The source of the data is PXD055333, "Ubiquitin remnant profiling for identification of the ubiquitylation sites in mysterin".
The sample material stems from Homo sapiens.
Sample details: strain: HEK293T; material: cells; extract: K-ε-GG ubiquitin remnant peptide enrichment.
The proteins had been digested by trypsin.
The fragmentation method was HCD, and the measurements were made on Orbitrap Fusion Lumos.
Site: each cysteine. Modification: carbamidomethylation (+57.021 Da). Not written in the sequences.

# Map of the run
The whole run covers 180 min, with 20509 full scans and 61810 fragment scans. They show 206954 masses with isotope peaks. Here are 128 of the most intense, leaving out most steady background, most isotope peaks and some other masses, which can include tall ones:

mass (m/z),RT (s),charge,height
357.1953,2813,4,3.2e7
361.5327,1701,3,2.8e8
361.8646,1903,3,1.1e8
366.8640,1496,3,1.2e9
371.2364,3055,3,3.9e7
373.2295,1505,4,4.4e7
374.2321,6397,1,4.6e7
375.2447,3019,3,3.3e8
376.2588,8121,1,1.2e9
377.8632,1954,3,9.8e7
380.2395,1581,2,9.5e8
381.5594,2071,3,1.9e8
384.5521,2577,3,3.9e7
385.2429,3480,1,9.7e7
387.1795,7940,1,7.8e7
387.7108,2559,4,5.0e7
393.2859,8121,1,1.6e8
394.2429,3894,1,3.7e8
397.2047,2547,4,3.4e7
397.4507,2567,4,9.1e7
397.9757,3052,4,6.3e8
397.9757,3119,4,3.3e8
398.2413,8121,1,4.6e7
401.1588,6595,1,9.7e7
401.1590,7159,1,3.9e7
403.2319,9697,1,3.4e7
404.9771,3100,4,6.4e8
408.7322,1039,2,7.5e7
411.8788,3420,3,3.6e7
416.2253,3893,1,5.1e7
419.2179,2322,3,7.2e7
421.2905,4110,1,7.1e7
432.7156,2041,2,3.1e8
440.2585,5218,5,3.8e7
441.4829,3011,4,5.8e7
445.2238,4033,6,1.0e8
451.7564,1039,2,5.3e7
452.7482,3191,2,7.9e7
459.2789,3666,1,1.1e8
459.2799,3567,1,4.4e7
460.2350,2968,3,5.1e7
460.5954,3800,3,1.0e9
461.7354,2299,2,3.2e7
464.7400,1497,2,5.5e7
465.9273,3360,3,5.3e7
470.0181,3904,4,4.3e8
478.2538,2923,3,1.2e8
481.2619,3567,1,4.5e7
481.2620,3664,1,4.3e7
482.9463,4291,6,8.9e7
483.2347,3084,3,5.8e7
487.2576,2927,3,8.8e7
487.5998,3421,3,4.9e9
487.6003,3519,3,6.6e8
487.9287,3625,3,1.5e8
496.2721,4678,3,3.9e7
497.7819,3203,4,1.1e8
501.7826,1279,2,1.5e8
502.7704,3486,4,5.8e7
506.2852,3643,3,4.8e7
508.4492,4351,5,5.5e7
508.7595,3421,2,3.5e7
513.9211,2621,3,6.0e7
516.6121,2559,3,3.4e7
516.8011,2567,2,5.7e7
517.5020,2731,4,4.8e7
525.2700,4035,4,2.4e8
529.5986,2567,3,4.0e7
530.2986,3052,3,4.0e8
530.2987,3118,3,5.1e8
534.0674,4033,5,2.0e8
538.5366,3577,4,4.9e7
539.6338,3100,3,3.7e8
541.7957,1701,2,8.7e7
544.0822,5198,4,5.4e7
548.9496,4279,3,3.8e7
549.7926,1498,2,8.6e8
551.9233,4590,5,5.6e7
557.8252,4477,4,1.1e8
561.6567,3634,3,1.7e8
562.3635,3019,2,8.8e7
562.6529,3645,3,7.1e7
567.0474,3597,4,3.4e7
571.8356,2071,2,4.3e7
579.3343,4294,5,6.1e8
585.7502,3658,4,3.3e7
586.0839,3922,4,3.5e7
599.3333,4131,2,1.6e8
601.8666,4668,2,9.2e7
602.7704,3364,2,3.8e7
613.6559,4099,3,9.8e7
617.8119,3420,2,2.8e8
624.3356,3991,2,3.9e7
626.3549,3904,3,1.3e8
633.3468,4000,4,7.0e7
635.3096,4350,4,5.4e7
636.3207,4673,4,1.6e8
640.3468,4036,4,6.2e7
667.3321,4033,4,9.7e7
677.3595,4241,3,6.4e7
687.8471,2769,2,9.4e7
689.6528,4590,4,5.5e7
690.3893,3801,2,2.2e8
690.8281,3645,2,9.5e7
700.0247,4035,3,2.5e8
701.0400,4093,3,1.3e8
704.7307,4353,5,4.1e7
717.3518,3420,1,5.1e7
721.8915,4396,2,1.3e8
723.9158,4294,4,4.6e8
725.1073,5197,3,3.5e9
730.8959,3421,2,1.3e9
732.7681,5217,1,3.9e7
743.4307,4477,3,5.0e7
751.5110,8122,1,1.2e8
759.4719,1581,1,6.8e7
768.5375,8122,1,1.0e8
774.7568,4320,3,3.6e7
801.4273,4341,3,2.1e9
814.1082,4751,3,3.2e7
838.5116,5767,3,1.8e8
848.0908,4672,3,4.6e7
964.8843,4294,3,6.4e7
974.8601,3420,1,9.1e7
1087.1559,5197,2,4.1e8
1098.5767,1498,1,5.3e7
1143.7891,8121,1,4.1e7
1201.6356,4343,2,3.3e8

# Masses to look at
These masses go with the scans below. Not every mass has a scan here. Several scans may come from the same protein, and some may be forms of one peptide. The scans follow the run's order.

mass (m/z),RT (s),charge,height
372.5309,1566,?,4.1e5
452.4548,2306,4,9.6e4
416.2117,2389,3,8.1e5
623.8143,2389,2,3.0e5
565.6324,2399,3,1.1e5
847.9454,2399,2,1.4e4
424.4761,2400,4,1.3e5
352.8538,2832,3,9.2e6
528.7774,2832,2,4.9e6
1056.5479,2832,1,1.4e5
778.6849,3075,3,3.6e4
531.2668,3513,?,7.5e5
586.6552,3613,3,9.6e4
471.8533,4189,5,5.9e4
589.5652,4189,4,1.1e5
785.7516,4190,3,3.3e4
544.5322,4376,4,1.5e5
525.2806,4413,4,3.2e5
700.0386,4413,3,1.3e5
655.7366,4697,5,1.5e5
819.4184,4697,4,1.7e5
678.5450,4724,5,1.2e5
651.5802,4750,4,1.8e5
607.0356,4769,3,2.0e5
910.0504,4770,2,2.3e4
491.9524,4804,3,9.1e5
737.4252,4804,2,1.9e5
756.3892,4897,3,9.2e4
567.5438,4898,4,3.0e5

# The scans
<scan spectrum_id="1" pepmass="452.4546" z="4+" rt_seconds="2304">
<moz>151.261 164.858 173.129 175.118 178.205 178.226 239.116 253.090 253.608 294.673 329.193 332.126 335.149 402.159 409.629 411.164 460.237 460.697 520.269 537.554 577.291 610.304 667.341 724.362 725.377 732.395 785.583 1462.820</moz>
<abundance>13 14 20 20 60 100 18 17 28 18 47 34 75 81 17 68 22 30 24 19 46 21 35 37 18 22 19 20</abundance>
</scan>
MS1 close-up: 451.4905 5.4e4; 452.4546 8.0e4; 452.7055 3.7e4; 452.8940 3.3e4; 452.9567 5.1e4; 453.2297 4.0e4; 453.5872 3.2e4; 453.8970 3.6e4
Fragment annotation:
175.12: y1
335.15: y2
577.29: y3
724.36: y4
253.09: b2
332.13: b6(2+)
411.16: b8(2+)
460.70: b9(2+)
402.16: b8-18(2+)
Sequence: HDGSHEGTVYFK[GG]CR (near certain)
From: Tubulin-specific chaperone E (TBCE, Q15813)

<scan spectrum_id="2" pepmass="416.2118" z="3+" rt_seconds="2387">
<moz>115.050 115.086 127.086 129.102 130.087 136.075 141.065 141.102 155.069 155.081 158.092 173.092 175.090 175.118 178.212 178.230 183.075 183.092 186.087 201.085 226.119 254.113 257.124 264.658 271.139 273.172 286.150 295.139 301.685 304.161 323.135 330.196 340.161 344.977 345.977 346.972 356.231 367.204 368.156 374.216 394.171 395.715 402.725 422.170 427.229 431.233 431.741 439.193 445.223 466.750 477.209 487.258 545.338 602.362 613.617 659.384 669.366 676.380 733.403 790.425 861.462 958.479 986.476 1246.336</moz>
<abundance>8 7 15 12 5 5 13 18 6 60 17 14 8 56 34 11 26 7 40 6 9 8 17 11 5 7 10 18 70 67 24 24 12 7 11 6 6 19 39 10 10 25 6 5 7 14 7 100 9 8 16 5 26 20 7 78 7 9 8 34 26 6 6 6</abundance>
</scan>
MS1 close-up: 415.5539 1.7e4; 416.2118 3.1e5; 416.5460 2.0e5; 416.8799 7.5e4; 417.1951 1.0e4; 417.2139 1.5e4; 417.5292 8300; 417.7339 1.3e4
Fragment annotation:
175.12: y1
304.16: y2
659.38: y4
330.20: y4(2+)
790.43: y5
395.72: y5(2+)
861.46: y6
431.23: y6(2+)
201.09: b2
158.09: y1-17
286.15: y2-18
958.48: y7-17
183.08: b2-18
254.11: b3-18
368.16: b4-18
439.19: b5-18
173.09: a2
186.09: int(AN)
257.12: int(AAN)
356.23: int(K[GG]L)
445.22: int(AMK[GG])
Sequence: EAANAMK[GG]LER (near certain)
From: Long-chain-fatty-acid--CoA ligase 4 (ACSL4, O60488)

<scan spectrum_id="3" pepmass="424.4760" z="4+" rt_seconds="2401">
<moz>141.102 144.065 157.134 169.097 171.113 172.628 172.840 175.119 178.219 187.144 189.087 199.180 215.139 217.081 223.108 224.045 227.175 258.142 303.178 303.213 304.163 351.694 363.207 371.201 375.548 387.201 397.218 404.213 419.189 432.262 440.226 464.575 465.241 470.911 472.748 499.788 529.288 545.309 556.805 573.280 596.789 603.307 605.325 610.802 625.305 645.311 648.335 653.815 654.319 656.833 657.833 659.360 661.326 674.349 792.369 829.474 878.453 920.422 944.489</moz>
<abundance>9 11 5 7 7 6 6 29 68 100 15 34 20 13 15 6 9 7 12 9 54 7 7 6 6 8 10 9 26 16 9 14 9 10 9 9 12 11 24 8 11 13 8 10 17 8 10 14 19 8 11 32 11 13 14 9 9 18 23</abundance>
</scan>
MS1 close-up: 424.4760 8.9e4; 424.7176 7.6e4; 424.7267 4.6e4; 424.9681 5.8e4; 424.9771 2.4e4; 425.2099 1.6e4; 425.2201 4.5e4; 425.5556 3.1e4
Fragment annotation:
175.12: y1
304.16: y2
419.19: y3
603.31: y5
674.35: y6
656.83: y11(2+)
215.14: b2
464.58: b13(3+)
187.14: a2
397.22: int(PGK[GG])
Sequence: TIAPGK[GG]THTAAIDER (near certain)
From: Serine/threonine-protein kinase Nek9 (NEK9, Q8TD19)

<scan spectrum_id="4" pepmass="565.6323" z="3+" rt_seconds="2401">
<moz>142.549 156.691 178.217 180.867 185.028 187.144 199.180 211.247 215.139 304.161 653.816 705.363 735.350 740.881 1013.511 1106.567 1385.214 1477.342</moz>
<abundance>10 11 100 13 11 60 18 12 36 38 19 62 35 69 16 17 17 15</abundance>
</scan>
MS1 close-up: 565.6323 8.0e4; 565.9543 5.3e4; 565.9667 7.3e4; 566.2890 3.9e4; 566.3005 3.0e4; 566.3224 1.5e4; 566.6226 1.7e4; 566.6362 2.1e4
Fragment annotation:
304.16: y2
1013.51: y9
705.36: y12(2+)
740.88: y13(2+)
215.14: b2
187.14: a2
Sequence: TIAPGK[GG]THTAAIDER (very likely)
From: Serine/threonine-protein kinase Nek9 (NEK9, Q8TD19)

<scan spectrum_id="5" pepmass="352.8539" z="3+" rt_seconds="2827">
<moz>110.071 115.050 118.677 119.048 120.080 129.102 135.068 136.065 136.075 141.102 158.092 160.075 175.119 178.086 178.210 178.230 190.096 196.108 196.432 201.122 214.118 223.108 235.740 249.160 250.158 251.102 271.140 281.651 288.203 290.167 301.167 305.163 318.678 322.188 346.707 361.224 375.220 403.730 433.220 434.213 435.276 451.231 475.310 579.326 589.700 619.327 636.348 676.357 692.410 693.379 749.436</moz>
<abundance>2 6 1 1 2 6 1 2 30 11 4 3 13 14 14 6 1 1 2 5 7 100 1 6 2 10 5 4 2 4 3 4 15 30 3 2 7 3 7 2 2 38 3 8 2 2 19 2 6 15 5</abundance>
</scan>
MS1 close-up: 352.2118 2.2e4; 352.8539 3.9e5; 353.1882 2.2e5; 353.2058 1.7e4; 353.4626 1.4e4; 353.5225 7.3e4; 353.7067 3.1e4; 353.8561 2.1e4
Fragment annotation:
175.12: y1
322.19: y2
451.23: y3
403.73: y5(2+)
251.10: b2
158.09: y1-17
305.16: y2-17
433.22: y3-18
223.11: a2
120.08: imm. F
136.08: imm. Y
Sequence: SYLK[GG]EFR (near certain)
From: Very-long-chain enoyl-CoA reductase (TECR, Q9NZ01)

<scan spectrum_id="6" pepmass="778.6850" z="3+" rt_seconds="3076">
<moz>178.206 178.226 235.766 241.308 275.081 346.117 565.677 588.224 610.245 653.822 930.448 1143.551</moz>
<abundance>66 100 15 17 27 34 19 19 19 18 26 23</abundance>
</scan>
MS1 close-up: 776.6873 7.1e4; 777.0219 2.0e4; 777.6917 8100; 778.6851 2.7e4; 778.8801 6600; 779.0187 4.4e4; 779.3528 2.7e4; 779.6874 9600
Fragment annotation:
930.45: y8
1143.55: y11
275.08: b2
346.12: b3
Sequence: NCAVSCAGEK[GG]GGVAEACPNIR (toss-up)
From: Tubulin-specific chaperone E (TBCE, Q15813), if the peptide is right

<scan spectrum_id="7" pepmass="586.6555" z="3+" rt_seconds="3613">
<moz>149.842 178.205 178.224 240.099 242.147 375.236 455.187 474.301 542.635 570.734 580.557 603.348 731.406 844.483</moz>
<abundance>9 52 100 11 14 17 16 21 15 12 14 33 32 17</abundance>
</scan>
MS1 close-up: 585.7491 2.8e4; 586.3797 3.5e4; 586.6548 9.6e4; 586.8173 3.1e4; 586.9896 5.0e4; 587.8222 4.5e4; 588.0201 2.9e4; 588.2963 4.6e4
Fragment annotation:
375.24: y3
474.30: y4
603.35: y5
731.41: y6
844.48: y7
240.10: b2-17
455.19: b4-17
Sequence: QQSQLSK[GG]LQEVSLR (very likely)
From: Tubulin-specific chaperone E (TBCE, Q15813)

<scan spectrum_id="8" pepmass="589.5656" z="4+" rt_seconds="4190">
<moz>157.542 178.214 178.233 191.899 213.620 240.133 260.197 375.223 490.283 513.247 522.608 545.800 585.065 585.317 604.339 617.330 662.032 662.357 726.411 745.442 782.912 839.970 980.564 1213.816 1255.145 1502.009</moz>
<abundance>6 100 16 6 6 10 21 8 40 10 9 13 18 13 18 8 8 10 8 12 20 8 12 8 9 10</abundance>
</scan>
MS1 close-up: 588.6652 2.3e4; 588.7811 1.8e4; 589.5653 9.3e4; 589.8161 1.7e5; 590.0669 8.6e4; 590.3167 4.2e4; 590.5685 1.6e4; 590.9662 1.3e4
Fragment annotation:
260.20: y2
745.44: y7
490.28: y9(2+)
604.34: y11(2+)
782.91: y13(2+)
662.36: y16(3+)
545.80: y10-18(2+)
240.13: b2-18
513.25: b4-18
585.07: precursor-18(4+)
585.32: precursor-17(4+)
Sequence: EKLCFLDK[GG]VEPHATIAEIK (very likely)
From: Very-long-chain enoyl-CoA reductase (TECR, Q9NZ01)

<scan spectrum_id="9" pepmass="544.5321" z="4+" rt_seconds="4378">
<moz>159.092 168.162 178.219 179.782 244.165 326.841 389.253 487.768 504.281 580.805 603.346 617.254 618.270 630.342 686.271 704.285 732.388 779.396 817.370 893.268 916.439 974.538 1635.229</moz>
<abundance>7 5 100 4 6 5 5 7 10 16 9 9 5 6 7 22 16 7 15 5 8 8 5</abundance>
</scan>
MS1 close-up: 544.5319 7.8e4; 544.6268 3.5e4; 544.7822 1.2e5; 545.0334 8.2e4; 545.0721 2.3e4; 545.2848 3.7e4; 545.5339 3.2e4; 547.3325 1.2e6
Fragment annotation:
389.25: y3
504.28: y4
603.35: y5
732.39: y6
974.54: y7
487.77: y7(2+)
580.81: y8(2+)
630.34: y9(2+)
617.25: b5
704.29: b6
817.37: b7
916.44: b8
686.27: b6-18
159.09: imm. W
Sequence: RTEDDSLVVWK[GG]EVDLTR (near certain)
From: Serine/threonine-protein kinase Nek9 (NEK9, Q8TD19)

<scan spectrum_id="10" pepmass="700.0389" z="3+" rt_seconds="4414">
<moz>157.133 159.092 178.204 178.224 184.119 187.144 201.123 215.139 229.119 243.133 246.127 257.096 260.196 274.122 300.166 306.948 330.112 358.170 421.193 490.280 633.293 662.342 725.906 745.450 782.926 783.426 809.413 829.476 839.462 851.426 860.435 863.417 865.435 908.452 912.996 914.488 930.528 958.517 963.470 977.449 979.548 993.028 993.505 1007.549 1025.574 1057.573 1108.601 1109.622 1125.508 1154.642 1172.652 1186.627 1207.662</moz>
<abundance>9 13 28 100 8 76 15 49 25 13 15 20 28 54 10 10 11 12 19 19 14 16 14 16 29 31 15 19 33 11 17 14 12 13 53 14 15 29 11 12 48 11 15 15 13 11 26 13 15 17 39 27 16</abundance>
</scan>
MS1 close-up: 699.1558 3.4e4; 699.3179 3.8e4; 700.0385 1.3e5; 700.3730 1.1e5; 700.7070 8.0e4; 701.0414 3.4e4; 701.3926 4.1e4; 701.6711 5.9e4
Relative to scan 8, this peptide measures about 257.14 Da lighter. The peaks in common include scan 8's y2, y7, y9(2+), y13(2+) and y16(3+).
Fragment annotation:
260.20: y2
745.45: y7
979.55: y9
490.28: y9(2+)
1108.60: y10
1207.66: y11
782.93: y13(2+)
839.46: y14(2+)
913.00: y15(2+)
993.03: y16(2+)
662.34: y16(3+)
274.12: b2
421.19: b3
246.13: a2
783.43: y13(2+)+i
Sequence: LCFLDK[GG]VEPHATIAEIK (near certain)
From: Very-long-chain enoyl-CoA reductase (TECR, Q9NZ01)

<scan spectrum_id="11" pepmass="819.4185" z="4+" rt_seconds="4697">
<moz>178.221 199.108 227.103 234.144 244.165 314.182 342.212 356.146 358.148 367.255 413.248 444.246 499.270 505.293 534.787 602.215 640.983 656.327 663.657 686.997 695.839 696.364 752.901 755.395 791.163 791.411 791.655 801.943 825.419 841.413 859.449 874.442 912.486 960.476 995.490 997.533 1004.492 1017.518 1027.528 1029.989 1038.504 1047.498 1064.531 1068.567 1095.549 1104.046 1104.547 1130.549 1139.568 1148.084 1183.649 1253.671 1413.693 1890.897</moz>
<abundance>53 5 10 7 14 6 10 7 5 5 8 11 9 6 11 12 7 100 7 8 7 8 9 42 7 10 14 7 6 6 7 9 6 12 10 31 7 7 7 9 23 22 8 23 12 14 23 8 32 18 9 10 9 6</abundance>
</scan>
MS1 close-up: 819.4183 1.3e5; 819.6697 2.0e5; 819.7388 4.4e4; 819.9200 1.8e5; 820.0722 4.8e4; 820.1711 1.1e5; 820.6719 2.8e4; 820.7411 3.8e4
Fragment annotation:
244.17: y2
444.25: y4
656.33: y6
755.40: y7
997.53: y8
499.27: y8(2+)
1068.57: y9
534.79: y9(2+)
227.10: b2
356.15: b3
602.22: b5
801.94: b14(2+)
859.45: b15(2+)
960.48: b17(2+)
1047.50: b19(2+)
1104.05: b20(2+)
1139.57: b21(2+)
995.49: b18-17(2+)
1038.50: b19-18(2+)
1095.55: b20-17(2+)
199.11: a2
314.18: int(AK[GG])
342.21: int(K[GG]V)
413.25: int(AK[GG]V)
1104.55: b20(2+)+i
Sequence: PEEMDKPLISLHLVDSDSSLAK[GG]VPDEAPK (very likely)
From: Metalloreductase STEAP3 (STEAP3, Q658P3)

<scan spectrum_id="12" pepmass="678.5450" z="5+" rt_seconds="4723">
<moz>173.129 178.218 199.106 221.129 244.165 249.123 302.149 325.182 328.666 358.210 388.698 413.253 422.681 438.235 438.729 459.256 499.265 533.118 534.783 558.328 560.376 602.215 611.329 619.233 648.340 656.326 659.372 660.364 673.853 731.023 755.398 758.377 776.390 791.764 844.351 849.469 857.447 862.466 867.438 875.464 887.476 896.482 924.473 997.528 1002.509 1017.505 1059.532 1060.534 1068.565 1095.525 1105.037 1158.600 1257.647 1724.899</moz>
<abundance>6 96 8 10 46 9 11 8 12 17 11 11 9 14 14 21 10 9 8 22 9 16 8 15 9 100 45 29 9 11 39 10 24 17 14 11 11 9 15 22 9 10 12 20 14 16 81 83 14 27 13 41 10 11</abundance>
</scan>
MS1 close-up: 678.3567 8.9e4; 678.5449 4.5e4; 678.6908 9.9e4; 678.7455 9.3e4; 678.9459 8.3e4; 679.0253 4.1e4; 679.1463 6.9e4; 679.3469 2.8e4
Fragment annotation:
244.17: y2
656.33: y6
328.67: y6(2+)
755.40: y7
997.53: y8
499.27: y8(2+)
1068.57: y9
534.78: y9(2+)
602.22: b5
844.35: b6
422.68: b6(2+)
1017.51: b17(2+)
1002.51: y18-18(2+)
1059.53: y19-17(2+)
1095.53: b19-18(2+)
199.11: a2
413.25: int(AK[GG]V)
Sequence: PEEMDK[GG]PLISLHLVDSDSSLAK[GG]VPDEAPK (toss-up)
From: Metalloreductase STEAP3 (STEAP3, Q658P3), if the peptide is right

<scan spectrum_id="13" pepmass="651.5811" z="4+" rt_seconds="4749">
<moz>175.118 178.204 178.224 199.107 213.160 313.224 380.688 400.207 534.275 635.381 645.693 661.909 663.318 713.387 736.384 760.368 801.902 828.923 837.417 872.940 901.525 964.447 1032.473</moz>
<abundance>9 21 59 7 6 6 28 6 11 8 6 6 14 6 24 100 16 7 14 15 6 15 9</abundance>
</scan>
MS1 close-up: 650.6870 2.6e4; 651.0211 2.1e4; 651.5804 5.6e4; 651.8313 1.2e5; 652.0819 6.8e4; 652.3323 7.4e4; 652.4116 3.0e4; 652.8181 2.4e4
Fragment annotation:
175.12: y1
534.28: y4
663.32: y5
760.37: y6
380.69: y6(2+)
1032.47: b9
736.38: b13(2+)
801.90: b14(2+)
837.42: b15(2+)
872.94: b16(2+)
828.92: b15-17(2+)
199.11: int(PT)
213.16: int(VL)
Sequence: GSK[GG]GDCTVLKPTLMAAVPEIMDR (likely); alternatively GSKGDCTVLK[GG]PTLMAAVPEIMDR (long shot)
These differ only in where the modification sits.
From: Long-chain-fatty-acid--CoA ligase 4 (ACSL4, O60488)

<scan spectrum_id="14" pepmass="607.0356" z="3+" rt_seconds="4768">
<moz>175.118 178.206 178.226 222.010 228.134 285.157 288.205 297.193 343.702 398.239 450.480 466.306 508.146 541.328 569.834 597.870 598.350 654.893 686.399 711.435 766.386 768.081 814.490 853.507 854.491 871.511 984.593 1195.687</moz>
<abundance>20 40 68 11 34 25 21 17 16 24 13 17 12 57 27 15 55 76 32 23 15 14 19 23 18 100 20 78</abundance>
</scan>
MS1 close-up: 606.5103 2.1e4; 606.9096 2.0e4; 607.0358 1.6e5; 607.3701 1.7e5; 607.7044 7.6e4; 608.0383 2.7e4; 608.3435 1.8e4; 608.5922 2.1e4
Fragment annotation:
175.12: y1
288.21: y2
814.49: y6
871.51: y7
984.59: y8
541.33: y9(2+)
569.83: y10(2+)
1195.69: y11
598.35: y11(2+)
654.89: y12(2+)
711.44: y13(2+)
853.51: y16(2+)
398.24: b4
854.49: y7-17
228.13: int(IN)
285.16: int(GIN)
Sequence: LGINLLGGPLGGK[GG]QVIR (near certain)
From: Serine/threonine-protein kinase Nek9 (NEK9, Q8TD19)

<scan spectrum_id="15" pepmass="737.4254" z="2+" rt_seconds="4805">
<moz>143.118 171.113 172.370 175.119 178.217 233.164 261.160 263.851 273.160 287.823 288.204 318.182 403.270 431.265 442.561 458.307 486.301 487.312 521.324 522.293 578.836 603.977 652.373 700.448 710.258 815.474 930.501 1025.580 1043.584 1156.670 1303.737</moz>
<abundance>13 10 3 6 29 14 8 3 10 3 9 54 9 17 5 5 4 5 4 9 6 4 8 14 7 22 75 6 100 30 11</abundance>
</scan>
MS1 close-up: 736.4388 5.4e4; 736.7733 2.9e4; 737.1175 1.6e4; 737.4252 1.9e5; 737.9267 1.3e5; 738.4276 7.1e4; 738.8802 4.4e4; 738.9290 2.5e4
Fragment annotation:
175.12: y1
288.20: y2
458.31: y4
700.45: y5
815.47: y6
930.50: y7
1043.58: y8
522.29: y8(2+)
1156.67: y9
578.84: y9(2+)
1303.74: y10
652.37: y10(2+)
171.11: b2
318.18: b3
431.27: b4
1025.58: y8-18
143.12: a2
403.27: a4
233.16: int(LF-28)
261.16: int(LF)
Sequence: GLFIIDDK[GG]GILR (near certain)
From: Peroxiredoxin-1 (PRDX1, Q06830) (or a close relative)

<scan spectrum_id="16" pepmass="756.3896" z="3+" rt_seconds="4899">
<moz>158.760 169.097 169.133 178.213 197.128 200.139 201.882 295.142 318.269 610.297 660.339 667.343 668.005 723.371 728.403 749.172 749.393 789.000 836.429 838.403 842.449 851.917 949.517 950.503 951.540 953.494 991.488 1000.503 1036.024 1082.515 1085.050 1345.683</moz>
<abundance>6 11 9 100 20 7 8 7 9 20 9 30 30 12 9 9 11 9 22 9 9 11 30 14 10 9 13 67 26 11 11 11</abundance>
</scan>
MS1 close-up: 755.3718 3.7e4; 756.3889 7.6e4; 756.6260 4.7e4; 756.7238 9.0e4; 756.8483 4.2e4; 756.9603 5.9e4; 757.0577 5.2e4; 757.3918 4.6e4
Fragment annotation:
749.39: y5
836.43: y6
949.52: y7
1345.68: y10
851.92: y13(2+)
1000.50: y16(2+)
1036.02: y17(2+)
723.37: y18(3+)
197.13: b2
1082.52: b10
610.30: b11(2+)
991.49: y16-18(2+)
169.13: a2
169.10: int(PA)
Sequence: VPAPSIEDICHVLSTVCK[GG]K (very likely); alternatively VPAPSIEDICHVLSTVCKK[GG] (long shot)
These differ only in where the modification sits.
From: Replication factor C subunit 3 (RFC3, P40938)

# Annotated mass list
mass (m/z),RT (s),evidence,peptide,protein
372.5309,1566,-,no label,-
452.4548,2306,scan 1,HDGSHEGTVYFK[GG]CR,TBCE
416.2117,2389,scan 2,EAANAMK[GG]LER,ACSL4
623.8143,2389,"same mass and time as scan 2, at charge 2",EAANAMK[GG]LER,ACSL4
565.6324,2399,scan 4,TIAPGK[GG]THTAAIDER,NEK9
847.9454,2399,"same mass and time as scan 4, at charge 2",TIAPGK[GG]THTAAIDER,NEK9
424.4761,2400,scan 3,TIAPGK[GG]THTAAIDER,NEK9
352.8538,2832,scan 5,SYLK[GG]EFR,TECR
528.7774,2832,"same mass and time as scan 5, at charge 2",SYLK[GG]EFR,TECR
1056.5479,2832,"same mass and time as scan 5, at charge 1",SYLK[GG]EFR,TECR
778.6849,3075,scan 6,NCAVSCAGEK[GG]GGVAEACPNIR (uncertain),"TBCE, if the peptide is right"
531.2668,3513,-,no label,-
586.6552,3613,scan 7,QQSQLSK[GG]LQEVSLR,TBCE
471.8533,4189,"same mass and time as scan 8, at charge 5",EKLCFLDK[GG]VEPHATIAEIK,TECR
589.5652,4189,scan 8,EKLCFLDK[GG]VEPHATIAEIK,TECR
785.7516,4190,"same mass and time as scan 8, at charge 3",EKLCFLDK[GG]VEPHATIAEIK,TECR
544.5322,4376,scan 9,RTEDDSLVVWK[GG]EVDLTR,NEK9
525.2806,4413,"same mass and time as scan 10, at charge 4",LCFLDK[GG]VEPHATIAEIK,TECR
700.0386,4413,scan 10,LCFLDK[GG]VEPHATIAEIK,TECR
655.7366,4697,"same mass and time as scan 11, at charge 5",PEEMDKPLISLHLVDSDSSLAK[GG]VPDEAPK,STEAP3
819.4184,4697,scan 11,PEEMDKPLISLHLVDSDSSLAK[GG]VPDEAPK,STEAP3
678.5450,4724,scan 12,PEEMDK[GG]PLISLHLVDSDSSLAK[GG]VPDEAPK (only a guess),"STEAP3, if the peptide is right"
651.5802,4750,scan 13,GSK[GG]GDCTVLKPTLMAAVPEIMDR (site uncertain),ACSL4
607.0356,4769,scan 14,LGINLLGGPLGGK[GG]QVIR,NEK9
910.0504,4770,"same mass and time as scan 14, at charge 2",LGINLLGGPLGGK[GG]QVIR,NEK9
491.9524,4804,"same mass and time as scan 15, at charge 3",GLFIIDDK[GG]GILR,PRDX1 (or a close relative)
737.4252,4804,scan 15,GLFIIDDK[GG]GILR,PRDX1 (or a close relative)
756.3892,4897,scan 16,VPAPSIEDICHVLSTVCK[GG]K (site uncertain),RFC3
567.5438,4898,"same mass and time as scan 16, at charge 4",VPAPSIEDICHVLSTVCK[GG]K (site uncertain),RFC3

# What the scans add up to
- Scans 1 and 7: 2 peptides of Tubulin-specific chaperone E (TBCE, Q15813). These scans cover residues 49-62 and 122-135 of its 527 residues. Scan 6 may belong here too.
- Scans 2 and 13: 2 peptides of Long-chain-fatty-acid--CoA ligase 4 (ACSL4, O60488). These scans cover residues 358-380 and 655-664 of its 711 residues.
- Scans 3, 4, 9 and 14: 3 peptides of Serine/threonine-protein kinase Nek9 (NEK9, Q8TD19). These scans cover residues 71-87, 601-615 and 638-654 of its 979 residues.
- Scans 5, 8 and 10: 3 peptides of Very-long-chain enoyl-CoA reductase (TECR, Q9NZ01). These scans cover residues 15-33 and 288-294 of its 308 residues.